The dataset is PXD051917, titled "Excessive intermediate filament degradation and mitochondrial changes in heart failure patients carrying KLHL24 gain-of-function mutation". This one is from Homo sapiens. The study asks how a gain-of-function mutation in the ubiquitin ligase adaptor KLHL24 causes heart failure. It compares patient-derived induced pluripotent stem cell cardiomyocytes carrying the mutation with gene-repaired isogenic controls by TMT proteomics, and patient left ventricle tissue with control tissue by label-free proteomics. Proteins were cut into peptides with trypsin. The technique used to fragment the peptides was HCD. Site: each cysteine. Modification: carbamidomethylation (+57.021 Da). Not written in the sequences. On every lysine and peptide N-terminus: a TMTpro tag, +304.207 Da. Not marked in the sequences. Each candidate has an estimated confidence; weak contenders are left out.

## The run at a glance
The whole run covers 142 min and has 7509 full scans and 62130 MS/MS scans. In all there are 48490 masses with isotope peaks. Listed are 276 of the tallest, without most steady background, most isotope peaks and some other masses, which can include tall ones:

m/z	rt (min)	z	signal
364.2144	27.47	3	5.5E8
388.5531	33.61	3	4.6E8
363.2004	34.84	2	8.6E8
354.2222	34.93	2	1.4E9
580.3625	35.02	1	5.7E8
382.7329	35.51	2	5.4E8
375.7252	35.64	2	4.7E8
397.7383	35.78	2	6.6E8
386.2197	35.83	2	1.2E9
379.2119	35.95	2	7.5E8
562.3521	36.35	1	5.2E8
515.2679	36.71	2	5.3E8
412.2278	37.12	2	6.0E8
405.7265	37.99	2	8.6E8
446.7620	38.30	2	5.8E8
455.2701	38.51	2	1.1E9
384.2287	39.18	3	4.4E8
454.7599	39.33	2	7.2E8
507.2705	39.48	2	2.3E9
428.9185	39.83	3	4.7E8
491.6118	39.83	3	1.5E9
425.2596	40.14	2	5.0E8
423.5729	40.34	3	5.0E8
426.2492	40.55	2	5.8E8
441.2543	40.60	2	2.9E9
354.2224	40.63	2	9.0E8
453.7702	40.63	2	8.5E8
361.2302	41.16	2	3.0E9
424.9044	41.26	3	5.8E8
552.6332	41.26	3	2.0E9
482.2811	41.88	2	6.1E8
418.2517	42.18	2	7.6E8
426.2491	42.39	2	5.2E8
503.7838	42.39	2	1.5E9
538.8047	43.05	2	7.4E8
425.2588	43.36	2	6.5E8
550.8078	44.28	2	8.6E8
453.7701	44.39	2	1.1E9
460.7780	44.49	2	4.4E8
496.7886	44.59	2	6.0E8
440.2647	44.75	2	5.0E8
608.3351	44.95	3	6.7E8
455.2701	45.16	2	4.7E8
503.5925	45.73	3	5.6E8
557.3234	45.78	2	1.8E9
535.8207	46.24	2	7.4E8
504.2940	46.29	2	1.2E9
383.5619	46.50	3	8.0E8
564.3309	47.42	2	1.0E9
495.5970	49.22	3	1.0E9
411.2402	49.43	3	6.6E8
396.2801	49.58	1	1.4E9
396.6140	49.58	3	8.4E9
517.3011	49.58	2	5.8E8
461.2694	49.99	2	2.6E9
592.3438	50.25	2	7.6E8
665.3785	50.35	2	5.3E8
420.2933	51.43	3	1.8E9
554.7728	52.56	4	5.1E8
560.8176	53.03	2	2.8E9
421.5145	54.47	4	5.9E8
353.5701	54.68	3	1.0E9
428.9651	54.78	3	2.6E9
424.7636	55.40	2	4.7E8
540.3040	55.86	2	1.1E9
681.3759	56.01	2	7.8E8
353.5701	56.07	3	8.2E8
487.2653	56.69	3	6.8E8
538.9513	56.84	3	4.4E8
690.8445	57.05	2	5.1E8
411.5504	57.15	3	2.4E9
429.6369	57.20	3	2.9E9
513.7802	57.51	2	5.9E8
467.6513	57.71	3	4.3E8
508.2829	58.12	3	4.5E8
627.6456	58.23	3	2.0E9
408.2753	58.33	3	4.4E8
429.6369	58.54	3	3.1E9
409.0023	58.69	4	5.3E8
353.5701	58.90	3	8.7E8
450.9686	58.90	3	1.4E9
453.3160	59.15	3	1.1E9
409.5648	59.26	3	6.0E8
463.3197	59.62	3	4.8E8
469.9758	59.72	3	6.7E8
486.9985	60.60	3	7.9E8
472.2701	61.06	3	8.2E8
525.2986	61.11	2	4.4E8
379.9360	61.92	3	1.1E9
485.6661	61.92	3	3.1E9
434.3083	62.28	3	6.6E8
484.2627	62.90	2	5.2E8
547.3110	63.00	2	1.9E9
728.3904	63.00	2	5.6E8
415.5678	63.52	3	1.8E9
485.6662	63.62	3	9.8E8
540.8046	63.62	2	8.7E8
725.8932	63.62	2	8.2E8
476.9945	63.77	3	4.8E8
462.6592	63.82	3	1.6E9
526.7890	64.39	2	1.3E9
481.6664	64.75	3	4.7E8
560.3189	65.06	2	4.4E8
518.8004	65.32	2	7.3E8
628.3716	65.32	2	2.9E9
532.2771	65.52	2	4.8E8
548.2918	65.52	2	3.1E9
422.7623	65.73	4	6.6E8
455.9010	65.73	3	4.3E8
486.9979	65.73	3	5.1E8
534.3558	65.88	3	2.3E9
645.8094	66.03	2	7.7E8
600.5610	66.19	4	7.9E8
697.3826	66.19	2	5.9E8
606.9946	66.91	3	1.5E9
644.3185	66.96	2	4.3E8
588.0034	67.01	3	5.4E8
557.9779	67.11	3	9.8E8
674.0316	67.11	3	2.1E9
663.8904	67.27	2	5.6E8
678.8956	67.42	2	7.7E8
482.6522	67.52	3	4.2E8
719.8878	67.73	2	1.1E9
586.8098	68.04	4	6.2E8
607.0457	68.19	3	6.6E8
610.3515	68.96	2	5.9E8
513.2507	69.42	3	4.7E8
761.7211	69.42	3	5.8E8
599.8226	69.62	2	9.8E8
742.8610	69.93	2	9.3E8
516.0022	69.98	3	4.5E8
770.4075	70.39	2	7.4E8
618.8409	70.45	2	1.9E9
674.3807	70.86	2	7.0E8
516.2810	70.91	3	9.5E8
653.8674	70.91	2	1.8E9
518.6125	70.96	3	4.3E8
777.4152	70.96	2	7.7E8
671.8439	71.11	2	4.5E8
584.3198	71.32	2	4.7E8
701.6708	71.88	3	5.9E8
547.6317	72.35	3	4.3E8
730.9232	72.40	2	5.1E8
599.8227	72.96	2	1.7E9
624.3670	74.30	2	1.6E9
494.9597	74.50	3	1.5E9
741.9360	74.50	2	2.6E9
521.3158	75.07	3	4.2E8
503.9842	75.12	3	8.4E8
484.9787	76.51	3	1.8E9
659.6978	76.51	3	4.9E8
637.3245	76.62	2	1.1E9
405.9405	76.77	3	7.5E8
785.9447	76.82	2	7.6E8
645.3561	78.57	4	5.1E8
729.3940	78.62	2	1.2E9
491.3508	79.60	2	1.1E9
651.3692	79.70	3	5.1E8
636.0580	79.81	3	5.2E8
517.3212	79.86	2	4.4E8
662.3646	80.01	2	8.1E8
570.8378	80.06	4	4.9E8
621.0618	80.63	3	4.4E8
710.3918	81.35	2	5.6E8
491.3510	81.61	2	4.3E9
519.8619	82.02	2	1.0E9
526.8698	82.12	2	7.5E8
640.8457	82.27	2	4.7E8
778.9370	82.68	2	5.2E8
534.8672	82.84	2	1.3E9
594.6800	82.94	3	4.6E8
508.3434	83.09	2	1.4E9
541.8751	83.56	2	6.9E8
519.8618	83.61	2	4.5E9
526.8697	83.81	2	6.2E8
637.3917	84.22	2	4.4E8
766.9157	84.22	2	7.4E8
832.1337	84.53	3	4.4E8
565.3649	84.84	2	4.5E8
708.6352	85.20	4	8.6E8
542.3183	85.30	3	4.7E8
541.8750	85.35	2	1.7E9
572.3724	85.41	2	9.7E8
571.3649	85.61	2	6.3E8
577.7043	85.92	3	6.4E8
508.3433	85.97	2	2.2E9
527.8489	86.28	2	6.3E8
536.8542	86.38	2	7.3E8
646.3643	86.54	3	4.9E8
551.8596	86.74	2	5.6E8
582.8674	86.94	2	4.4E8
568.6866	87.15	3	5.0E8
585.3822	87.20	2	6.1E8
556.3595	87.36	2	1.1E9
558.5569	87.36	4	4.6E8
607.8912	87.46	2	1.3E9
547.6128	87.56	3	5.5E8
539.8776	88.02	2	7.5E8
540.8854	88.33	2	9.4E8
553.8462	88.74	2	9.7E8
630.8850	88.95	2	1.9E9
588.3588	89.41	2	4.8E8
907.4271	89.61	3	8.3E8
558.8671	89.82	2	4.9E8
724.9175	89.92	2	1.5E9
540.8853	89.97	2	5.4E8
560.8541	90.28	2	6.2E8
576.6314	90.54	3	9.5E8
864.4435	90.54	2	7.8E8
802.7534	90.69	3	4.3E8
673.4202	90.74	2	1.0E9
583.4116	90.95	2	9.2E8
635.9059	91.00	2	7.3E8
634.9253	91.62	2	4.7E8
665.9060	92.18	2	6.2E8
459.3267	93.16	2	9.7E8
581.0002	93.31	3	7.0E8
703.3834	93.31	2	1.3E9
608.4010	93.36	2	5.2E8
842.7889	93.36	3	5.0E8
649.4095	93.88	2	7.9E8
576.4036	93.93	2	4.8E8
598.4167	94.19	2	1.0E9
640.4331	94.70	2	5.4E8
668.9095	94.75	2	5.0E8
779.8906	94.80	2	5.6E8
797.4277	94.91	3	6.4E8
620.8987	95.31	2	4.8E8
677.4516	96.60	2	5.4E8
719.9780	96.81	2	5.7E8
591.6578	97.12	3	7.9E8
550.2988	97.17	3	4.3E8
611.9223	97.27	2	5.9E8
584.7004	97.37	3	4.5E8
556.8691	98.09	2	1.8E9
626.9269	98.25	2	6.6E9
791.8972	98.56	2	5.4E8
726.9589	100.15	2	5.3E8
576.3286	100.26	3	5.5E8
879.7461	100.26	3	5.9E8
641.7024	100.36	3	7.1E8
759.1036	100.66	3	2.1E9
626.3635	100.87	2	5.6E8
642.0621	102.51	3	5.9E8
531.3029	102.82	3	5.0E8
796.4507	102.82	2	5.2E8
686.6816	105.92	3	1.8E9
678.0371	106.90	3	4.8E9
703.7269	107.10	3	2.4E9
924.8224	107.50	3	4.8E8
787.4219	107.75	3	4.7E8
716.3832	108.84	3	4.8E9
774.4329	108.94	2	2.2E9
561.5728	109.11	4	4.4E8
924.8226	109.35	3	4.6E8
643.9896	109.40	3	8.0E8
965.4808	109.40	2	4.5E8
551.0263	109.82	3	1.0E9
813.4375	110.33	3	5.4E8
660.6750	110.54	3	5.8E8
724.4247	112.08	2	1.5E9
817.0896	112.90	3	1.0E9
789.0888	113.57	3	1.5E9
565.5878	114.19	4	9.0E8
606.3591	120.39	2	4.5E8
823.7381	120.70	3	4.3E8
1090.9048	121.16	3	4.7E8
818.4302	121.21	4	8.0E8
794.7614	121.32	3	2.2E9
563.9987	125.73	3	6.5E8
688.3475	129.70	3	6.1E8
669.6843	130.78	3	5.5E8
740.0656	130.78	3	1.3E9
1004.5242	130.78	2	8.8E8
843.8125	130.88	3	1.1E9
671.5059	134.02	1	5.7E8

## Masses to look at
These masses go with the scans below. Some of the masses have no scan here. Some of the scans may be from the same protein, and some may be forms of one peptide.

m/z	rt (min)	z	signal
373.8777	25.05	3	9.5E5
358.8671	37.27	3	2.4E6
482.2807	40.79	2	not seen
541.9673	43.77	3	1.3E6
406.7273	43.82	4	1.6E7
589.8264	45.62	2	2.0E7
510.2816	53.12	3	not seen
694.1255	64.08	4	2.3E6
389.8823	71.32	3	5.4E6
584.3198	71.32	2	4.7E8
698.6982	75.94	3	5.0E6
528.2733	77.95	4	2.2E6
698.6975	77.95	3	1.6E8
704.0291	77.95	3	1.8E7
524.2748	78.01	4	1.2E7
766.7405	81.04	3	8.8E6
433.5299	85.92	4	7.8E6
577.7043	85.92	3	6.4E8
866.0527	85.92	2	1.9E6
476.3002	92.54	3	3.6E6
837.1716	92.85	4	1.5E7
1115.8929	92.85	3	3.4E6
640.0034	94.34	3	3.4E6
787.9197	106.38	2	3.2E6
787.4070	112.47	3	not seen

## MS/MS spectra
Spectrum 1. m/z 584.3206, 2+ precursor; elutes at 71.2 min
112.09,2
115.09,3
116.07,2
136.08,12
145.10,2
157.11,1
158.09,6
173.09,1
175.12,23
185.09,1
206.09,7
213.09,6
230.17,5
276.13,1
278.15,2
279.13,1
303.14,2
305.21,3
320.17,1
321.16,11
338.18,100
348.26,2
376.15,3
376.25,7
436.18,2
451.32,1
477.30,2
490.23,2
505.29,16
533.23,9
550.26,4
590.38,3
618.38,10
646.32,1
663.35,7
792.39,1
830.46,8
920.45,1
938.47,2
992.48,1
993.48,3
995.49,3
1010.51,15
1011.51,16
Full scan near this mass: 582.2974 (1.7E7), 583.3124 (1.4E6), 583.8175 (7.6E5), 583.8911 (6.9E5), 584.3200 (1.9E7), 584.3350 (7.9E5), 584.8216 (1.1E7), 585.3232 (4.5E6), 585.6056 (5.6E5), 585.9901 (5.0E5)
Putative IDs:
- AELPDYR [99%]
From: Myozenin-2 (MYOZ2, Q9NPC6)
Fragment annotation: 338.18 -> y2; 175.12 -> y1; 505.29 -> b2; 136.08 -> imm(Y); 321.16 -> y2-NH3; 618.38 -> b3; 533.23 -> y4-NH3; 830.46 -> b5; 663.35 -> y5; 376.25 -> b1; 213.09 -> int. PD; 158.09 -> y1-NH3; 550.26 -> y4; 305.21 -> intact tag; 590.38 -> a3; 376.15 -> int. PDY; 436.18 -> y3-NH3; 477.30 -> a2; 348.26 -> a1; 112.09 -> imm(R-NH3); 792.39 -> y6; 646.32 -> y5-NH3; 157.11 -> y1-H2O; 320.17 -> y2-H2O; 185.09 -> int. PD-CO

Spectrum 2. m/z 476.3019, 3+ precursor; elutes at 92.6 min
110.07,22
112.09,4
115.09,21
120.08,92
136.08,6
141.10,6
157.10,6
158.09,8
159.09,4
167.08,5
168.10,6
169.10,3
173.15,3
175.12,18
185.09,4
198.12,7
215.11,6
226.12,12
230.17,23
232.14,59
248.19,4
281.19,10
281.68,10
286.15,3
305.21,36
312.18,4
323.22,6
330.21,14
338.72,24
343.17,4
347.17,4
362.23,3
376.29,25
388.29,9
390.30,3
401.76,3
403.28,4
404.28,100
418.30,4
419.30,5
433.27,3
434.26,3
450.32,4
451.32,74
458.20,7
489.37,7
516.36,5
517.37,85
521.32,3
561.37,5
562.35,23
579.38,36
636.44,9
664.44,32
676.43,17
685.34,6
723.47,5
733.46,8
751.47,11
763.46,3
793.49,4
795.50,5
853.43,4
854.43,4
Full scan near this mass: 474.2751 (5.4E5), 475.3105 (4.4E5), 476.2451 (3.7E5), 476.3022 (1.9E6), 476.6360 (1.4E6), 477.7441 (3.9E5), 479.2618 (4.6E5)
Putative IDs:
- VIFSPQK [99%]
From: Vacuolar protein sorting-associated protein 33B (VPS33B, Q9H267)
Fragment annotation: 404.28 -> b1; 120.08 -> imm(F); 517.37 -> b2; 451.32 -> y1; 579.38 -> y2; 305.21 -> intact tag; 664.44 -> b3; 376.29 -> a1; 338.72 -> y3++; 562.35 -> y2-NH3; 676.43 -> y3; 330.21 -> y3-NH3++; 226.12 -> int. PQ; 751.47 -> b4; 281.68 -> y2-NH3++; 636.44 -> a3; 733.46 -> b4-H2O; 489.37 -> a2; 198.12 -> int. PQ-CO; 157.10 -> int. SP-CO; 167.08 -> int. SP-H2O; 723.47 -> a4; 561.37 -> y2-H2O; 185.09 -> int. SP; 763.46 -> y4

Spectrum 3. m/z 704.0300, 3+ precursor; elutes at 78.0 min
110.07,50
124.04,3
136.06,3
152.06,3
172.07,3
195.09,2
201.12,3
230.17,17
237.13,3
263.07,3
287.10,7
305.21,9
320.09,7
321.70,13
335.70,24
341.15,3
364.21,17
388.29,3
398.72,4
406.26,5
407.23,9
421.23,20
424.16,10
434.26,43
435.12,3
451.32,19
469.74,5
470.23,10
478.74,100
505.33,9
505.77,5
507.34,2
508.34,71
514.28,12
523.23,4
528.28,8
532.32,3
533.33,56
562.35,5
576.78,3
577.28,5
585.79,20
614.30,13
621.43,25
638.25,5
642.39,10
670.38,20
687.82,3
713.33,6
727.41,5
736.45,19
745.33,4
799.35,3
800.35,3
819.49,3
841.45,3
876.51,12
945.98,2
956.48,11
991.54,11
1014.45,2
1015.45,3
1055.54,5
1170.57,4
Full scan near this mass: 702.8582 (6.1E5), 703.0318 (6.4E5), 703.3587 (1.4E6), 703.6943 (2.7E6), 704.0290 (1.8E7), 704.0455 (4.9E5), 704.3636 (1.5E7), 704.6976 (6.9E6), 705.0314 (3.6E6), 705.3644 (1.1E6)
Putative IDs:
- EVHGNDVDGM[+15.9949]DLGK [99%]
From: Myozenin-2 (MYOZ2, Q9NPC6)
Fragment annotation: 478.74 -> b6++; 508.34 -> y2; 533.33 -> b2; 110.07 -> imm(H); 434.26 -> b1; 621.43 -> y3; 335.70 -> b3++; 421.23 -> b5++; 670.38 -> b3; 585.79 -> b8++; 736.45 -> y4; 451.32 -> y1; 364.21 -> b4++; 614.30 -> b9++; 876.51 -> y6-CH4SO; 991.54 -> y7-CH4SO; 956.48 -> b6; 424.16 -> int. HGND; 470.23 -> b6-NH3++; 642.39 -> a3; 305.21 -> intact tag; 505.33 -> a2; 528.28 -> b7++; 287.10 -> int. GND; 320.09 -> int. DGM[+15.9949]; 577.28 -> b8-NH3++; 469.74 -> b6-H2O++; 1055.54 -> b7; 727.41 -> b4; 406.26 -> a1; 745.33 -> b11++; 1170.57 -> b8; 237.13 -> int. VH; 819.49 -> y5-CH4SO; 263.07 -> int. M[+15.9949]D; 576.78 -> b8-H2O++; 435.12 -> int. DGM[+15.9949]D; 172.07 -> int. GN; 841.45 -> b5; 687.82 -> b10++; 195.09 -> int. HG

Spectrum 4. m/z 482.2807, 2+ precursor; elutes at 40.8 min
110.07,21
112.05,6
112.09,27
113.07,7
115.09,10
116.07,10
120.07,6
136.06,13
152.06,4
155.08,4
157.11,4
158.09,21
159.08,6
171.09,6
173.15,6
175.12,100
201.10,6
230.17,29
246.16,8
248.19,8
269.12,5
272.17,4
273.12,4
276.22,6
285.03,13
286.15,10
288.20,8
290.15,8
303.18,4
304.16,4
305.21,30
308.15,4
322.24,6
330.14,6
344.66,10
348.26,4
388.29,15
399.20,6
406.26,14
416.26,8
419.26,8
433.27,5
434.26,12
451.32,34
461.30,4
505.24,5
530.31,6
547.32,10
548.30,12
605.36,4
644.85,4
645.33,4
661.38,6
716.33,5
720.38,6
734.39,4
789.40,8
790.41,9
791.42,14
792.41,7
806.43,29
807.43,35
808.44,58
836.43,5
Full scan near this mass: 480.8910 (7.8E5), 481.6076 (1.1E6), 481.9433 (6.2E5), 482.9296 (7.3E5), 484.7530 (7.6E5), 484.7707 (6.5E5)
Putative IDs:
- GADLGAR [95%]
From: Arf-GAP with coiled-coil, ANK repeat and PH domain-containing protein 1 (ACAP1, Q15027)
Fragment annotation: 175.12 -> y1; 305.21 -> intact tag; 112.09 -> imm(R-NH3); 158.09 -> y1-NH3; 548.30 -> b3; 286.15 -> y3-NH3; 416.26 -> y4; 246.16 -> y2; 661.38 -> b4; 433.27 -> b2; 157.11 -> y1-H2O; 303.18 -> y3

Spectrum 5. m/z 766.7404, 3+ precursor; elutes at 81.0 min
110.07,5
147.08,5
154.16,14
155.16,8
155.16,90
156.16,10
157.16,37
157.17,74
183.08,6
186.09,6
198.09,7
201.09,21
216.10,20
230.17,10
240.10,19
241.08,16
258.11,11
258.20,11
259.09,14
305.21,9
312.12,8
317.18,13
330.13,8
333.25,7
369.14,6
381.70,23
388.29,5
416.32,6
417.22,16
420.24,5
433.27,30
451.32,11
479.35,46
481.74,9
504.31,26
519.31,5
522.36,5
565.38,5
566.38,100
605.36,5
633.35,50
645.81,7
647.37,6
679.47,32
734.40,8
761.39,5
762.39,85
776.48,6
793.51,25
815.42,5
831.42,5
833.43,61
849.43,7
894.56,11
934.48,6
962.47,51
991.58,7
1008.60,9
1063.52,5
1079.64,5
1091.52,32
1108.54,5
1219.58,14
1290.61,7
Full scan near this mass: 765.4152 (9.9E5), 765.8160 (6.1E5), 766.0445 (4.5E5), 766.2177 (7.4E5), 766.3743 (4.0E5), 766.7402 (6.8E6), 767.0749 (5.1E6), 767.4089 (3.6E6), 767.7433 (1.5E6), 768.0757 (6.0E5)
Putative IDs:
- AQEAEEAGAALRTARAGYR isolated at M+3 [45%]
- QAEAEEAGAALRTARAGYR isolated at M+3 [5%]
- anything else [50%]
From: Arf-GAP with coiled-coil, ANK repeat and PH domain-containing protein 1 (ACAP1, Q15027), if the peptide is right
Fragment annotation (best match): 833.43 -> b5; 962.47 -> b6; 633.35 -> b3; 504.31 -> b2; 305.21 -> intact tag; 934.48 -> a6; 605.36 -> a3; 815.42 -> b5-H2O

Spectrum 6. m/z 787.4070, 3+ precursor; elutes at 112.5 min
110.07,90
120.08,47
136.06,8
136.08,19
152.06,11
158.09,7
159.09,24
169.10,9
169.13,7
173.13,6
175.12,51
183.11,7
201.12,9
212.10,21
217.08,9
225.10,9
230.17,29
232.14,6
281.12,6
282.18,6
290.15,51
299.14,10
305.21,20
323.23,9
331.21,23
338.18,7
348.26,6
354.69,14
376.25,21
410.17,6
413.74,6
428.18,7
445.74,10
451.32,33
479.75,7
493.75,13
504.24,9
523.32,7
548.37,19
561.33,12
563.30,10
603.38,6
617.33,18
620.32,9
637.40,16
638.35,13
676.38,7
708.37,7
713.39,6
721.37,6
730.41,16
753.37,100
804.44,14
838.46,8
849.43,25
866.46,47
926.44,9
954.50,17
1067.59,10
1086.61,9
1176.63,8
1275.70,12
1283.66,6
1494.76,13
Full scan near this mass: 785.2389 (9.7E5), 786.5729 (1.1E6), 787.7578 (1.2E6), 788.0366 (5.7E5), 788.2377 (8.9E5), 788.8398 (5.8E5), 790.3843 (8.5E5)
Putative IDs:
- AFDDIPNSELSHLIVDDR [99%]
From: Carbohydrate sulfotransferase 12 (CHST12, Q9NRB3)
Fragment annotation: 753.37 -> b4; 110.07 -> imm(H); 290.15 -> y2; 175.12 -> y1; 866.46 -> b5; 120.08 -> imm(F); 212.10 -> int. PN; 376.25 -> b1; 305.21 -> intact tag; 617.33 -> y5; 954.50 -> y8; 730.41 -> y6; 1494.76 -> y13; 638.35 -> b3; 1067.59 -> y9; 299.14 -> int. PNS; 201.12 -> int. LS; 504.24 -> y4; 225.10 -> int. SH; 217.08 -> int. SE; 838.46 -> a5; 338.18 -> int. LSH; 428.18 -> int. PNSE; 523.32 -> b2; 158.09 -> y1-NH3; 183.11 -> int. LS-H2O; 281.12 -> int. PNS-H2O; 173.13 -> int. LS-CO; 348.26 -> a1; 1283.66 -> y11

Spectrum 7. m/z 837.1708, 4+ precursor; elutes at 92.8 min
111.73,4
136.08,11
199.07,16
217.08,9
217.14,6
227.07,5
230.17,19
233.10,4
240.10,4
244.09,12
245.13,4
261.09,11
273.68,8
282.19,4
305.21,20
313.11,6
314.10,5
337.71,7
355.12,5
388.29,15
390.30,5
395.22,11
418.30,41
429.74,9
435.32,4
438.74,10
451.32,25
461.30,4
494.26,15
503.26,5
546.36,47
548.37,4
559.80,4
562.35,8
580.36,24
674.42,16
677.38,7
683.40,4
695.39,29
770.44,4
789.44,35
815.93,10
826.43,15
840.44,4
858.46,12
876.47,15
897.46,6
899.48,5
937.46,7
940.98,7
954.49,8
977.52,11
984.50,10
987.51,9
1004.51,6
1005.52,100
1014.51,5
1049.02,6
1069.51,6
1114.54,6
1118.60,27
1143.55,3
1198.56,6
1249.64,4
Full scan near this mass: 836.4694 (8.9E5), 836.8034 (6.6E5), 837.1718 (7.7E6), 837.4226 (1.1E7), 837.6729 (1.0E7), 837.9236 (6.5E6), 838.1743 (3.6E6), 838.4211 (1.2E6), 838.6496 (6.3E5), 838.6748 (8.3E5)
Putative IDs:
- LQQDSEIMESSYKEDQMDEK [99%]
From: GPI-anchor transamidase (PIGK, Q92643)
Fragment annotation: 1005.52 -> b6; 546.36 -> b2; 418.30 -> b1; 789.44 -> b4; 695.39 -> y3; 1118.60 -> b7; 451.32 -> y1; 580.36 -> y2; 305.21 -> intact tag; 199.07 -> int. SE-H2O; 674.42 -> b3; 826.43 -> y4; 876.47 -> b5; 244.09 -> int. QD; 858.46 -> b5-H2O; 136.08 -> imm(Y); 977.52 -> a6; 261.09 -> int. ME; 984.50 -> y11++; 815.93 -> y8++; 217.08 -> int. SE; 987.51 -> b6-H2O; 562.35 -> y2-H2O; 954.49 -> y5; 937.46 -> y5-NH3; 677.38 -> y3-H2O; 940.98 -> y10++; 897.46 -> y9++; 1069.51 -> y6; 1049.02 -> y12++; 217.14 -> int. IM-CO; 1114.54 -> y13++; 1198.56 -> y7; 390.30 -> a1; 1249.64 -> b8; 233.10 -> int. ME-CO; 770.44 -> int. SSYK; 245.13 -> int. IM; 840.44 -> int. YKED; 683.40 -> int. SYK

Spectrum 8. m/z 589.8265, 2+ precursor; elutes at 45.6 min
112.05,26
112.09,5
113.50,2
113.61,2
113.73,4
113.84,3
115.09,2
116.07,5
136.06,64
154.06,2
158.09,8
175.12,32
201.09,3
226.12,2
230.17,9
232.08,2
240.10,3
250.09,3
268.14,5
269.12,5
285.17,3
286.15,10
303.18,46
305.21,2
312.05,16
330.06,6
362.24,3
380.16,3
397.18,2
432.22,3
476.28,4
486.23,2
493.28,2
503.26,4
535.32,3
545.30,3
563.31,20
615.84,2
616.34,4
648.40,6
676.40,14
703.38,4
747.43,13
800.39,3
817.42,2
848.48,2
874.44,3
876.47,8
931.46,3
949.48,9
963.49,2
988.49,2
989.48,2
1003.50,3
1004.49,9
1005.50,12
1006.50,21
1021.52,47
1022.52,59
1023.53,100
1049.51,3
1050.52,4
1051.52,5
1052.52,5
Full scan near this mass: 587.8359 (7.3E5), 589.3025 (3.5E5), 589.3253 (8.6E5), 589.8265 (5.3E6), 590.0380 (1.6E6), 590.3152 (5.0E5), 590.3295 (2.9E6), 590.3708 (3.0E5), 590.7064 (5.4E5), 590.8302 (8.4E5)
Putative IDs:
- GNSLAEQR [99%]
From: TOM1-like protein 2 (TOM1L2, Q6ZVM7)
Fragment annotation: 303.18 -> y2; 175.12 -> y1; 563.31 -> b3; 676.40 -> b4; 747.43 -> b5; 286.15 -> y2-NH3; 158.09 -> y1-NH3; 876.47 -> b6; 648.40 -> a4; 112.09 -> imm(R-NH3); 476.28 -> b2; 503.26 -> y4; 703.38 -> y6; 616.34 -> y5; 800.39 -> y7-NH3; 545.30 -> b3-H2O; 535.32 -> a3; 285.17 -> y2-H2O; 362.24 -> b1; 432.22 -> y3; 817.42 -> y7; 305.21 -> intact tag; 486.23 -> y4-NH3; 848.48 -> a6

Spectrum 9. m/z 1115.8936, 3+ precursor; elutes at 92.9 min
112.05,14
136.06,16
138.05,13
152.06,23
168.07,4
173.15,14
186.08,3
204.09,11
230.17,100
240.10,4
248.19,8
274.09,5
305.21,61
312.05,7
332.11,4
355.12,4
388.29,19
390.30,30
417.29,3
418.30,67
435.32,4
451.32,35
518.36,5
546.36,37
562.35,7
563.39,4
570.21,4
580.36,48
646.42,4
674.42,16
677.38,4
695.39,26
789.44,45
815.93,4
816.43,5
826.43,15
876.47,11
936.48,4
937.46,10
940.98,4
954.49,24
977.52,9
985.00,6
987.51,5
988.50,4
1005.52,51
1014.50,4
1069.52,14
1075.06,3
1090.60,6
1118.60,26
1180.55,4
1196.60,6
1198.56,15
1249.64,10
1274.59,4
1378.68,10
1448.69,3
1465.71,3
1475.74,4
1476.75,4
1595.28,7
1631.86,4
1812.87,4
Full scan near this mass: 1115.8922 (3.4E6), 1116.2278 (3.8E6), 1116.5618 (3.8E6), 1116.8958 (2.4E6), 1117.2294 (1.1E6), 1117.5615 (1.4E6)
The same neutral mass as scan 7, at another charge and at about the same time. Recurring here: that scan's y2, y3, y4, y5, y6, y7, y8++ and y10++.
Putative IDs:
- LQQDSEIMESSYKEDQMDEK [99%]
From: GPI-anchor transamidase (PIGK, Q92643)
Fragment annotation: 418.30 -> b1; 305.21 -> intact tag; 1005.52 -> b6; 580.36 -> y2; 789.44 -> b4; 546.36 -> b2; 451.32 -> y1; 390.30 -> a1; 1118.60 -> b7; 695.39 -> y3; 954.49 -> y5; 674.42 -> b3; 826.43 -> y4; 1198.56 -> y7; 1069.52 -> y6; 876.47 -> b5; 1249.64 -> b8; 1378.68 -> b9; 937.46 -> y5-NH3; 977.52 -> a6; 562.35 -> y2-H2O; 1196.60 -> b15++; 1090.60 -> a7; 518.36 -> a2; 816.43 -> y8++ 13C; 987.51 -> b6-H2O; 936.48 -> y5-H2O; 646.42 -> a3; 940.98 -> y10++; 815.93 -> y8++; 1180.55 -> y7-H2O; 677.38 -> y3-H2O; 988.50 -> b6-NH3; 332.11 -> int. DSE; 1448.69 -> b10-NH3; 1465.71 -> b10

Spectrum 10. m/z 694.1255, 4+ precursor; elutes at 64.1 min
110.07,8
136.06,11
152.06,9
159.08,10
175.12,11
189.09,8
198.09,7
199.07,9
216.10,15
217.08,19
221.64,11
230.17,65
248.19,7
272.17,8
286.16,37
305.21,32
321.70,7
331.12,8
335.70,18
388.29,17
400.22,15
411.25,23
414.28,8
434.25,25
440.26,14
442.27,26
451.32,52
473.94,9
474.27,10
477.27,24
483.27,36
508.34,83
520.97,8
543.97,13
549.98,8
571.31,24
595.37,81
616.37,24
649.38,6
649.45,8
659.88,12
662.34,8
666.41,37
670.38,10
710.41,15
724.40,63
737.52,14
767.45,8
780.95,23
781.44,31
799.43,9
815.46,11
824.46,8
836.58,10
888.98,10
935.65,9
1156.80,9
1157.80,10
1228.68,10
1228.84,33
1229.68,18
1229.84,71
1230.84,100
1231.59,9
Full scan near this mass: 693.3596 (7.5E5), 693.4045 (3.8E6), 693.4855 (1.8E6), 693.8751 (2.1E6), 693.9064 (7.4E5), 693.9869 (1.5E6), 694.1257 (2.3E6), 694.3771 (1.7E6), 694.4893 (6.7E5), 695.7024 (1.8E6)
Putative IDs:
- HEVEKSEISENTDASGK isolated at M+1 [95%]
From: LIM domain and actin-binding protein 1 (LIMA1, Q9UHB6)
Fragment annotation: 508.34 -> y2; 595.37 -> y3; 724.40 -> b7++; 451.32 -> y1; 286.16 -> b2++; 666.41 -> y4; 483.27 -> b7+++; 305.21 -> intact tag; 781.44 -> y5; 442.27 -> b1; 571.31 -> b2; 616.37 -> b5++; 780.95 -> b8++; 411.25 -> b5+++; 217.08 -> int. SE; 335.70 -> b3++; 400.22 -> b4++; 216.10 -> int. NT; 440.26 -> b6+++; 659.88 -> b6++; 221.64 -> b1++; 815.46 -> b9-H2O++; 159.08 -> int. AS; 888.98 -> b10++; 670.38 -> b3; 799.43 -> b4; 199.07 -> int. SE-H2O; 331.12 -> int. SEN; 189.09 -> int. SE-CO; 549.98 -> b9+++; 520.97 -> b8+++; 824.46 -> b9++; 110.07 -> imm(H); 414.28 -> a1; 198.09 -> int. NT-H2O; 649.38 -> y4-NH3

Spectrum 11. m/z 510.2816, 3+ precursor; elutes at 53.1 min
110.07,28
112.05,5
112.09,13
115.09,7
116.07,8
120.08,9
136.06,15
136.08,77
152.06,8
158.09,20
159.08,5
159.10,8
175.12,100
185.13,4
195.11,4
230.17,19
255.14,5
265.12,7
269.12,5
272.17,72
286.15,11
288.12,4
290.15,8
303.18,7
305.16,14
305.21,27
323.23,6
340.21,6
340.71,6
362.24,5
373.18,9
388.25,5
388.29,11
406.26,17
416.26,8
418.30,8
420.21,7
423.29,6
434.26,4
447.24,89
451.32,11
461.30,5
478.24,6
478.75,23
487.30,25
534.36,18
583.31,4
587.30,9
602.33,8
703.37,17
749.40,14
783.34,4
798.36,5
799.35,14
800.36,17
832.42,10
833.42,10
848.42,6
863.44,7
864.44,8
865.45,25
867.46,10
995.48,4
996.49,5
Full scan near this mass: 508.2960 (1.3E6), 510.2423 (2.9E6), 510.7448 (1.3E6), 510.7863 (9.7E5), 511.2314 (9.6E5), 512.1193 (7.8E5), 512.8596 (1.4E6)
Putative IDs: unknown

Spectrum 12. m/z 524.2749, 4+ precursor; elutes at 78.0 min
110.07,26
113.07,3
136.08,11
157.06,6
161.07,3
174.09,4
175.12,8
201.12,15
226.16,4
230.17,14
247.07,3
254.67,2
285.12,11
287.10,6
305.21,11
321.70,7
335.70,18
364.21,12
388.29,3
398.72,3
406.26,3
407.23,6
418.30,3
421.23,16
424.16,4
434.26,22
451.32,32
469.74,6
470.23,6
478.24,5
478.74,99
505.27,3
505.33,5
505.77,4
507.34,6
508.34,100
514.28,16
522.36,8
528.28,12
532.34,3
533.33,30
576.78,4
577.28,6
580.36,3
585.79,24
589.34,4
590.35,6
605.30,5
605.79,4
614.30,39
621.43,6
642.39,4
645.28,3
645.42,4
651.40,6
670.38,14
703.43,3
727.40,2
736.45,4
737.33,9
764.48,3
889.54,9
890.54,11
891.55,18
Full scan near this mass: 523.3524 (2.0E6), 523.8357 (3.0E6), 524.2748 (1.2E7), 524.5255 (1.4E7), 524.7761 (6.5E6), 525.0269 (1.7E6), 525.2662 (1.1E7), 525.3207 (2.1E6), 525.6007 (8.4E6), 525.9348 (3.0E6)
Against scan 3, the neutral mass is about 16.00 Da lighter. The peaks in common include that scan's b6++, b7++, b8++, b9++, y1, y2, y3 and y4. Shifted by that mass, divided by the ion's charge: scan 3's b11++ to 737.33.
Putative IDs:
- EVHGNDVDGMDLGK [99%]
From: Myozenin-2 (MYOZ2, Q9NPC6)
Fragment annotation: 508.34 -> y2; 478.74 -> b6++; 614.30 -> b9++; 451.32 -> y1; 533.33 -> b2; 110.07 -> imm(H); 585.79 -> b8++; 434.26 -> b1; 335.70 -> b3++; 421.23 -> b5++; 670.38 -> b3; 528.28 -> b7++; 364.21 -> b4++; 305.21 -> intact tag; 737.33 -> b11++; 621.43 -> y3; 470.23 -> b6-NH3++; 469.74 -> b6-H2O++; 577.28 -> b8-NH3++; 287.10 -> int. GND; 605.30 -> b9-H2O++; 505.33 -> a2; 642.39 -> a3; 226.16 -> y1++; 576.78 -> b8-H2O++; 605.79 -> b9-NH3++; 424.16 -> int. HGND; 736.45 -> y4; 247.07 -> int. MD; 406.26 -> a1; 254.67 -> y2++; 727.40 -> b4

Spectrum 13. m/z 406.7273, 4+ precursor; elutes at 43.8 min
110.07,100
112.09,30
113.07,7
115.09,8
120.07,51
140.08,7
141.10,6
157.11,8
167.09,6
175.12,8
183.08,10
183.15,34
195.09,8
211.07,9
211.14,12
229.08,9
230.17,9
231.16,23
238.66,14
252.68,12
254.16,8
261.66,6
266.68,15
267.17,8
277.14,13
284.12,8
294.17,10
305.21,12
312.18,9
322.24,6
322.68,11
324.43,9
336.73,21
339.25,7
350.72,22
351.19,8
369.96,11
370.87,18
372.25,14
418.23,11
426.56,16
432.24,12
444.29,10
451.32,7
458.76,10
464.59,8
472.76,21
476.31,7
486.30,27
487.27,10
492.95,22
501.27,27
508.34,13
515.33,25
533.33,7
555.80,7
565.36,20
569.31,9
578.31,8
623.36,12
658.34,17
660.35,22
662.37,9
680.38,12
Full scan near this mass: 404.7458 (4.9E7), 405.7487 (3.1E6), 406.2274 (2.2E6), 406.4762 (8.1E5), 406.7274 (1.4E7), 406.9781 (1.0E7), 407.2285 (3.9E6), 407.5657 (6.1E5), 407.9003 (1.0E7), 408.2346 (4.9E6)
Putative IDs:
- RAPADEGHRPLT [99%]
From: Small integral membrane protein 13 (SMIM13, P0DJ93)
Fragment annotation: 110.07 -> imm(H); 120.07 -> y1; 112.09 -> imm(R-NH3); 501.27 -> b7++; 486.30 -> y4; 515.33 -> b2-NH3; 231.16 -> b1++; 350.72 -> b4++; 472.76 -> b6++; 266.68 -> b2++; 432.24 -> b9+++; 680.38 -> y6; 623.36 -> y5; 305.21 -> intact tag; 312.18 -> y5++; 662.37 -> y6-H2O; 351.19 -> int. GHR; 464.59 -> b10+++; 284.12 -> int. PAD

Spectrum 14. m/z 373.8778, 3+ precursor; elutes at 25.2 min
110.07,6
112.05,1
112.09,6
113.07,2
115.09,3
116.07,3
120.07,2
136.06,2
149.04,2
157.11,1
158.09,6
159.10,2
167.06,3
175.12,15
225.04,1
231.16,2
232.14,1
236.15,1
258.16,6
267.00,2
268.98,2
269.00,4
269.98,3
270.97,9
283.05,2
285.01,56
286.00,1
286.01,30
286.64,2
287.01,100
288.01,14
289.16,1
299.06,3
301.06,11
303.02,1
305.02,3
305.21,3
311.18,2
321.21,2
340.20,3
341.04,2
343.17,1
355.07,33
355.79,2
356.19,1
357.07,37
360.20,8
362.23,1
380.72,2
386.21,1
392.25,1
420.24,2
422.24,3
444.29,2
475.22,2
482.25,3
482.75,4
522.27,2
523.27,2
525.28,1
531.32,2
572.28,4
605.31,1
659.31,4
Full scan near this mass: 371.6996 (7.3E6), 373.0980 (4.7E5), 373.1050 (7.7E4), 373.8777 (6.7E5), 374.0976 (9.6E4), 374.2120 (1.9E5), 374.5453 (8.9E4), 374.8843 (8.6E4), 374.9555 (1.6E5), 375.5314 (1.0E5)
Putative IDs:
- RSPDQGR [90%]
From: Carbohydrate sulfotransferase 12 (CHST12, Q9NRB3)
Fragment annotation: 175.12 -> y1; 360.20 -> y3; 158.09 -> y1-NH3; 112.09 -> imm(R-NH3); 659.31 -> y6; 572.28 -> y5; 305.21 -> intact tag; 380.72 -> b4++; 475.22 -> y4; 531.32 -> b2-NH3; 286.64 -> y5++; 231.16 -> b1++; 157.11 -> y1-H2O; 232.14 -> y2; 343.17 -> y3-NH3

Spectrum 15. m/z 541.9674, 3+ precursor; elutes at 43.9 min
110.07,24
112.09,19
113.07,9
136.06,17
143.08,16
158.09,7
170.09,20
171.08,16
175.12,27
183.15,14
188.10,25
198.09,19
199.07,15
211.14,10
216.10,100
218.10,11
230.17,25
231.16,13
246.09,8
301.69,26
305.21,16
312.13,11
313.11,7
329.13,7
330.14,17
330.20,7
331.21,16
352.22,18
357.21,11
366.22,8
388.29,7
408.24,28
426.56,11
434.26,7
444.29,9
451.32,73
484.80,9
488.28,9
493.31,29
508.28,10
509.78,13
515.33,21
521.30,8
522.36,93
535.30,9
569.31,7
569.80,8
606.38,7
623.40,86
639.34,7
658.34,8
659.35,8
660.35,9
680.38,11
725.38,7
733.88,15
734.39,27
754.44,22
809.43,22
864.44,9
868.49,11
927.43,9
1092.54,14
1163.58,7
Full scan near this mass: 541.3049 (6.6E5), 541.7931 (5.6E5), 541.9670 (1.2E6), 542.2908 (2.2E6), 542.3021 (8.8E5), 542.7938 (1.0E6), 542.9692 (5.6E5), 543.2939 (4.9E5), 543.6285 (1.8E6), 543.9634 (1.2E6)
Putative IDs:
- RAPADEGHRPLT [90%]
From: Small integral membrane protein 13 (SMIM13, P0DJ93)
Fragment annotation: 408.24 -> b5++; 110.07 -> imm(H); 809.43 -> y7; 515.33 -> b2-NH3; 112.09 -> imm(R-NH3); 305.21 -> intact tag; 1092.54 -> y10; 231.16 -> b1++; 680.38 -> y6; 569.80 -> b8++; 639.34 -> b9-NH3++; 1163.58 -> y11; 330.20 -> y3

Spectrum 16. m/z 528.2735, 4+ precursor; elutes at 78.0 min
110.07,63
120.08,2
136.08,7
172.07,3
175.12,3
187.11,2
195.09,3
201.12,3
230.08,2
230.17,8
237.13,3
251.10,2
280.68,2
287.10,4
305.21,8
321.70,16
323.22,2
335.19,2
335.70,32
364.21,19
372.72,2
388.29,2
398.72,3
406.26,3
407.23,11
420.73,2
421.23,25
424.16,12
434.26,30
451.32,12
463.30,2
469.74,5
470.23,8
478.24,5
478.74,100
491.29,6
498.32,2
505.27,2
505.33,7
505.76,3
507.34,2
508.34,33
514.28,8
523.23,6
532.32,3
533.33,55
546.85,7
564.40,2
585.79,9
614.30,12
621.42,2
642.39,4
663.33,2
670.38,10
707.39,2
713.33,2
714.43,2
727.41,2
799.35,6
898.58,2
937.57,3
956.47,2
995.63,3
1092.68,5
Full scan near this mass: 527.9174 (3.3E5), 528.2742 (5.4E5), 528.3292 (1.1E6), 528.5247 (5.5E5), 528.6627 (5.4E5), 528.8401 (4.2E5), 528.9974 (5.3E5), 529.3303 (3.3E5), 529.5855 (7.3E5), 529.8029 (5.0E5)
The same neutral mass as scan 3, at another charge and at about the same time. Recurring here: that scan's b5++, b6, b6++, b8++, b9++, y1, y2 and y3.
Putative IDs:
- EVHGNDVDGM[+15.9949]DLGK [99%]
From: Myozenin-2 (MYOZ2, Q9NPC6)
Fragment annotation: 478.74 -> b6++; 110.07 -> imm(H); 533.33 -> b2; 508.34 -> y2; 335.70 -> b3++; 434.26 -> b1; 421.23 -> b5++; 364.21 -> b4++; 451.32 -> y1; 614.30 -> b9++; 424.16 -> int. HGND; 670.38 -> b3; 585.79 -> b8++; 470.23 -> b6-NH3++; 305.21 -> intact tag; 505.33 -> a2; 469.74 -> b6-H2O++; 287.10 -> int. GND; 642.39 -> a3; 172.07 -> int. GN; 406.26 -> a1; 237.13 -> int. VH; 195.09 -> int. HG; 956.47 -> b6; 621.42 -> y3; 727.41 -> b4; 230.08 -> int. ND

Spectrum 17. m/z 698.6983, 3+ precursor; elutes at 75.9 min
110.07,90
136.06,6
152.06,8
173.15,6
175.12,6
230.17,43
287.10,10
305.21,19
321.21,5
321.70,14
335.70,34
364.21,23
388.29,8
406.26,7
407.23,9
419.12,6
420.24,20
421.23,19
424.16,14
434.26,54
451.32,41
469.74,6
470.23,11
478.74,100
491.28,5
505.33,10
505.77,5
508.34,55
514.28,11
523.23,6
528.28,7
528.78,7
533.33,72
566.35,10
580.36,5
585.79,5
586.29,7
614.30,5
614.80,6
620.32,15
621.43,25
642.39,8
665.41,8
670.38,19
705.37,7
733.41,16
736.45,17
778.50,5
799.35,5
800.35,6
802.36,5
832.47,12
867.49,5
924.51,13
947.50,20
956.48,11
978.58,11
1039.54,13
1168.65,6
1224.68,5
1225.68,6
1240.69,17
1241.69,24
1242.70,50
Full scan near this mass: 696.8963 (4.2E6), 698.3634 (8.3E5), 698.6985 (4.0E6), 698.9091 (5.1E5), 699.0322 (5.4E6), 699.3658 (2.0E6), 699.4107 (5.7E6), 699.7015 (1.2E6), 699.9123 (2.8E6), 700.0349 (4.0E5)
Same neutral mass as scan 12, in a different charge state, but 2 min earlier. Recurring here: that scan's b6++, b7++, b8++, b9++, y1, y2, y3 and y4.
Putative IDs:
- EVHGNDVDGMDLGK [99%]
From: Myozenin-2 (MYOZ2, Q9NPC6)
Fragment annotation: 478.74 -> b6++; 110.07 -> imm(H); 533.33 -> b2; 508.34 -> y2; 434.26 -> b1; 451.32 -> y1; 335.70 -> b3++; 621.43 -> y3; 364.21 -> b4++; 305.21 -> intact tag; 421.23 -> b5++; 670.38 -> b3; 736.45 -> y4; 424.16 -> int. HGND; 1039.54 -> y7; 924.51 -> y6; 956.48 -> b6; 470.23 -> b6-NH3++; 287.10 -> int. GND; 505.33 -> a2; 642.39 -> a3; 528.78 -> b7++ 13C; 528.28 -> b7++; 406.26 -> a1; 419.12 -> int. DGMD; 469.74 -> b6-H2O++; 614.80 -> b9++ 13C; 614.30 -> b9++; 867.49 -> y5; 585.79 -> b8++

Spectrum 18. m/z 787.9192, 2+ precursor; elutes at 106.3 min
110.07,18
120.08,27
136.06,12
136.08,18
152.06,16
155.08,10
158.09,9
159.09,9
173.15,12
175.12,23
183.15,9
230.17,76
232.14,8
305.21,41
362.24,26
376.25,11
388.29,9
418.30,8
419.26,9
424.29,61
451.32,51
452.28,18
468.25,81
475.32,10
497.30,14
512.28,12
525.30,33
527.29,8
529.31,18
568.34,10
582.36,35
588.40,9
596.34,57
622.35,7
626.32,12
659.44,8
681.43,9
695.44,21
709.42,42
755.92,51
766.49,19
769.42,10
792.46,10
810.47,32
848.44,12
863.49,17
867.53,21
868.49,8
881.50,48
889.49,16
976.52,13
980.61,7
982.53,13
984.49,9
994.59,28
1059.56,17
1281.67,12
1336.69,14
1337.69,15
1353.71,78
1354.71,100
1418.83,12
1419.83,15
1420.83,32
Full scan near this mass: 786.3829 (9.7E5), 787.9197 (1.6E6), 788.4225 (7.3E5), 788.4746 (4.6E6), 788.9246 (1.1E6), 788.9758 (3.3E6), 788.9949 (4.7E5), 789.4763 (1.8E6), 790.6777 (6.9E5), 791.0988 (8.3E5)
Putative IDs:
- FM[+15.9949]SFVNPLSGR [90%]
From: Myozenin-2 (MYOZ2, Q9NPC6)
Fragment annotation: 424.29 -> a1; 755.92 -> parent-CH4SO++; 305.21 -> intact tag; 120.08 -> imm(F); 175.12 -> y1; 529.31 -> y5; 452.28 -> b1; 1059.56 -> y10-CH4SO; 889.49 -> y8; 976.52 -> y9; 982.53 -> b6-CH4SO; 512.28 -> y5-NH3; 626.32 -> y6-NH3; 769.42 -> b4-CH4SO; 158.09 -> y1-NH3; 868.49 -> b5-CH4SO; 232.14 -> y2; 622.35 -> b3-CH4SO
Probably mixed in: GYALTAIMK (2+, m/z 788.47): 451.32 -> y1; 525.30 -> b2; 582.36 -> y2; 596.34 -> b3; 695.44 -> y3; 709.42 -> b4; 766.49 -> y4; 810.47 -> b5; 867.53 -> y5; 881.50 -> b6; 980.61 -> y6; 994.59 -> b7

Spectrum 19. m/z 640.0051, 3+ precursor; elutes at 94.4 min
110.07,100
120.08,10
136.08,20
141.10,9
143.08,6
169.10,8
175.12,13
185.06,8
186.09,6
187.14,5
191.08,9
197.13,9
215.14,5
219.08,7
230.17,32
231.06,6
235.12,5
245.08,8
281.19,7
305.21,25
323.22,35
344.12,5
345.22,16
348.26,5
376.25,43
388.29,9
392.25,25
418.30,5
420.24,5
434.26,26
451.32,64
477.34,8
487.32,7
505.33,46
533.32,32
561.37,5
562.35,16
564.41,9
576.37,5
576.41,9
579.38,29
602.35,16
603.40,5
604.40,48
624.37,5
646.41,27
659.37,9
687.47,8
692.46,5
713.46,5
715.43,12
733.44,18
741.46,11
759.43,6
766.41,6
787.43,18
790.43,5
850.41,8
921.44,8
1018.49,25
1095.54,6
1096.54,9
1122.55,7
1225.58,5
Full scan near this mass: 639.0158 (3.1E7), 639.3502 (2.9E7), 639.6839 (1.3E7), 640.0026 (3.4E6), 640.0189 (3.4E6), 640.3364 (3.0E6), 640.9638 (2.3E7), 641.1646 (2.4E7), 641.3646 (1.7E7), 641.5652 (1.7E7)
Putative IDs:
- APEGQLPAFNEDGLR [99%]
From: DNA replication complex GINS protein PSF1 (GINS1, Q14691)
Fragment annotation: 376.25 -> b1; 305.21 -> intact tag; 1018.49 -> y9; 787.43 -> b5; 345.22 -> y3; 602.35 -> b3; 175.12 -> y1; 120.08 -> imm(F); 659.37 -> b4; 850.41 -> y7; 921.44 -> y8; 759.43 -> a5; 348.26 -> a1

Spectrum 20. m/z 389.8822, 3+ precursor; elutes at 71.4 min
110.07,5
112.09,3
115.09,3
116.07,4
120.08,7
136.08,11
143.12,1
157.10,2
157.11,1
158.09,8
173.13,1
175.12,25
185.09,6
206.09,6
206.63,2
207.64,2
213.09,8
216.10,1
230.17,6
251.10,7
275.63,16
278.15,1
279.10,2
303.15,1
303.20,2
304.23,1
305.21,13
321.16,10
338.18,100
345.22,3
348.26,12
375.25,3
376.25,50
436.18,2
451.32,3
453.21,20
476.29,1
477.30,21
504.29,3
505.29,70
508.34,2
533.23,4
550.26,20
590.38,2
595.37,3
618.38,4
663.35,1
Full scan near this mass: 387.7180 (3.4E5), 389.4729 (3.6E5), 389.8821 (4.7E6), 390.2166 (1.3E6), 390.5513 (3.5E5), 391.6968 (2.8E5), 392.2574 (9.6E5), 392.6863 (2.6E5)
Same neutral mass as scan 1, at another charge and at about the same time. Recurring here: scan 1's b1, b2, b3, y1, y2, y4 and y5.
Putative IDs:
- AELPDYR [99%]
From: Myozenin-2 (MYOZ2, Q9NPC6)
Fragment annotation: 338.18 -> y2; 505.29 -> b2; 376.25 -> b1; 175.12 -> y1; 477.30 -> a2; 453.21 -> y3; 550.26 -> y4; 275.63 -> y4++; 305.21 -> intact tag; 348.26 -> a1; 136.08 -> imm(Y); 321.16 -> y2-NH3; 158.09 -> y1-NH3; 213.09 -> int. PD; 251.10 -> int. DY-CO; 185.09 -> int. PD-CO; 618.38 -> b3; 533.23 -> y4-NH3; 112.09 -> imm(R-NH3); 590.38 -> a3; 436.18 -> y3-NH3; 279.10 -> int. DY; 157.11 -> y1-H2O; 663.35 -> y5

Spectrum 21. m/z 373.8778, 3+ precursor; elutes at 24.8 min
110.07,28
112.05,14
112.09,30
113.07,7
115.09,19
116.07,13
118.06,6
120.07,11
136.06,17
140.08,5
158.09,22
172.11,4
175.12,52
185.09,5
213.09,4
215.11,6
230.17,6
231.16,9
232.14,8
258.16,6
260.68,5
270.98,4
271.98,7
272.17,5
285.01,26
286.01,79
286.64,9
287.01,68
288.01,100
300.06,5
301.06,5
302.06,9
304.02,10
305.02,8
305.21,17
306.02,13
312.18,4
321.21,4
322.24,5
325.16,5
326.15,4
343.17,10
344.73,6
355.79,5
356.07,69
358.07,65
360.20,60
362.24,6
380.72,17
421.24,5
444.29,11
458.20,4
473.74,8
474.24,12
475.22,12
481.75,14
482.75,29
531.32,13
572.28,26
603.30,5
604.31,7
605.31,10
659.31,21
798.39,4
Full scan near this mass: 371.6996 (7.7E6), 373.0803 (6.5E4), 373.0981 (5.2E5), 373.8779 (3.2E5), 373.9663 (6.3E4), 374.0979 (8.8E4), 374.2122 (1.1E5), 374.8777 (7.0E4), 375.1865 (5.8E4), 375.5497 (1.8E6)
The same precursor as scan 14 and at about the same time. The peaks in common include scan 14's b4++, y1, y2, y3, y4, y5, y5++ and y6.
Putative IDs:
- RSPDQGR [99%]
From: Carbohydrate sulfotransferase 12 (CHST12, Q9NRB3)
Fragment annotation: 360.20 -> y3; 175.12 -> y1; 112.09 -> imm(R-NH3); 572.28 -> y5; 158.09 -> y1-NH3; 659.31 -> y6; 380.72 -> b4++; 305.21 -> intact tag; 531.32 -> b2-NH3; 475.22 -> y4; 343.17 -> y3-NH3; 286.64 -> y5++; 231.16 -> b1++; 232.14 -> y2; 215.11 -> y2-NH3; 458.20 -> y4-NH3

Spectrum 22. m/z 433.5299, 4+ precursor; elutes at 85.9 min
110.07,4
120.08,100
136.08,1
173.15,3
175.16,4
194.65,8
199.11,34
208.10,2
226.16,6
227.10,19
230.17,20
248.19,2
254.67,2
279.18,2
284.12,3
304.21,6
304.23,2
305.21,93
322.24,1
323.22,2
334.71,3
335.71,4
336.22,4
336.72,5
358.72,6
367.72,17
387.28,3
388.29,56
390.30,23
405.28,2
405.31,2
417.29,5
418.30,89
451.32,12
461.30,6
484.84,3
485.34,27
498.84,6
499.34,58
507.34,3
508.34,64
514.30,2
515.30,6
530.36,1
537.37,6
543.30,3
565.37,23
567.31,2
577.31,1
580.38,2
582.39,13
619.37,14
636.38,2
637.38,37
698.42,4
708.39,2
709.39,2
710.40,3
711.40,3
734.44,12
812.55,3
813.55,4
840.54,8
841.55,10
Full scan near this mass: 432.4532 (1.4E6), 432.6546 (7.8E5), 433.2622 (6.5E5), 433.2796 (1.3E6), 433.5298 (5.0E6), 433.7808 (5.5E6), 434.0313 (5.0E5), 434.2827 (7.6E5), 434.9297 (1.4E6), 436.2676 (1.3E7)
Putative IDs:
- LFKPEGK [99%]
From: Myozenin-2 (MYOZ2, Q9NPC6)
Fragment annotation: 120.08 -> imm(F); 305.21 -> intact tag; 418.30 -> b1; 508.34 -> y2; 499.34 -> b3++; 637.38 -> y3; 199.11 -> int. PE-CO; 390.30 -> a1; 565.37 -> b2; 227.10 -> int. PE; 367.72 -> y4++; 619.37 -> y3-H2O; 451.32 -> y1; 734.44 -> y4; 226.16 -> y1++; 537.37 -> a2; 358.72 -> y4-H2O++; 284.12 -> int. PEG; 580.38 -> int. FK; 254.67 -> y2++; 530.36 -> int. KP

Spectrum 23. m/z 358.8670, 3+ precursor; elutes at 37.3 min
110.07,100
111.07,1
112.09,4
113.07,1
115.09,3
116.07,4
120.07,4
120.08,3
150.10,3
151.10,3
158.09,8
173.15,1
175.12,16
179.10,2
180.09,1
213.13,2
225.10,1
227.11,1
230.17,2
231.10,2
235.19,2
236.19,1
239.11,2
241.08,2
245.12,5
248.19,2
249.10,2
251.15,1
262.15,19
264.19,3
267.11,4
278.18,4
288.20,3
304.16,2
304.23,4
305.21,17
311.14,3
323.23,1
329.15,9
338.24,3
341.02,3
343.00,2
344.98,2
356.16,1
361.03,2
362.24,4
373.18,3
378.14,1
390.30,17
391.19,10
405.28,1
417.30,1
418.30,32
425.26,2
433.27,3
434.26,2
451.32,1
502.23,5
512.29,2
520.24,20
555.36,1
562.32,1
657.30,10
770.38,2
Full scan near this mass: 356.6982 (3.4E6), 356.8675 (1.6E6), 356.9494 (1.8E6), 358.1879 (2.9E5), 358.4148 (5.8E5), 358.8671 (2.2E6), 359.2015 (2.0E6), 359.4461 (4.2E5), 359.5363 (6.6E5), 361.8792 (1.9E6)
Putative IDs: unidentified

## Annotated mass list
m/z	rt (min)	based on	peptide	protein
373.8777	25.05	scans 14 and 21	RSPDQGR	CHST12
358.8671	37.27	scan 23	unknown	-
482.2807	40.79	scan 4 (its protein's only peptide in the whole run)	GADLGAR	ACAP1 (rests on one peptide)
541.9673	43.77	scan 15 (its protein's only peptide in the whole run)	RAPADEGHRPLT	SMIM13 (rests on one peptide)
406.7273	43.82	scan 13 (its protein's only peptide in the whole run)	RAPADEGHRPLT	SMIM13 (rests on one peptide)
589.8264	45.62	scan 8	GNSLAEQR	TOM1L2
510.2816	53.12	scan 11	unknown	-
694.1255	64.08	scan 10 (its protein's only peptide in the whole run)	HEVEKSEISENTDASGK isolated at M+1	LIMA1 (rests on one peptide)
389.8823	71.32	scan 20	AELPDYR	MYOZ2
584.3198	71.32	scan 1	AELPDYR	MYOZ2
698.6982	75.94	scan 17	EVHGNDVDGMDLGK	MYOZ2
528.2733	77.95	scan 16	EVHGNDVDGM[+15.9949]DLGK	MYOZ2
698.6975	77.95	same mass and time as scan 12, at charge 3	EVHGNDVDGMDLGK	MYOZ2
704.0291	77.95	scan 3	EVHGNDVDGM[+15.9949]DLGK	MYOZ2
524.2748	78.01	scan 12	EVHGNDVDGMDLGK	MYOZ2
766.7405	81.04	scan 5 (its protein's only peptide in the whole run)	AQEAEEAGAALRTARAGYR isolated at M+3 (only a guess)	ACAP1, if the peptide is right (rests on one peptide)
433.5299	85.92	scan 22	LFKPEGK	MYOZ2
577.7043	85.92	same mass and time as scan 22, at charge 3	LFKPEGK	MYOZ2
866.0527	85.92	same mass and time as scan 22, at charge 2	LFKPEGK	MYOZ2
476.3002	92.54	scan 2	VIFSPQK	VPS33B
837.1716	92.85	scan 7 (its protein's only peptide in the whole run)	LQQDSEIMESSYKEDQMDEK	PIGK (rests on one peptide)
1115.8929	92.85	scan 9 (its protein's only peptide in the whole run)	LQQDSEIMESSYKEDQMDEK	PIGK (rests on one peptide)
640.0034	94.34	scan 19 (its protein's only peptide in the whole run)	APEGQLPAFNEDGLR	GINS1 (rests on one peptide)
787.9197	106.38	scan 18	FM[+15.9949]SFVNPLSGR	MYOZ2
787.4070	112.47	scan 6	AFDDIPNSELSHLIVDDR	CHST12

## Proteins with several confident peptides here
- Scans 1, 3, 12, 16, 17, 18, 20 and 22: 4 peptides of Myozenin-2 (MYOZ2, Q9NPC6). These scans cover residues 21-34, 170-183 and 219-229 of its 264 residues.
- Scans 6, 14 and 21: 2 peptides of Carbohydrate sulfotransferase 12 (CHST12, Q9NRB3). These scans cover residues 113-119 and 145-162 of its 414 residues.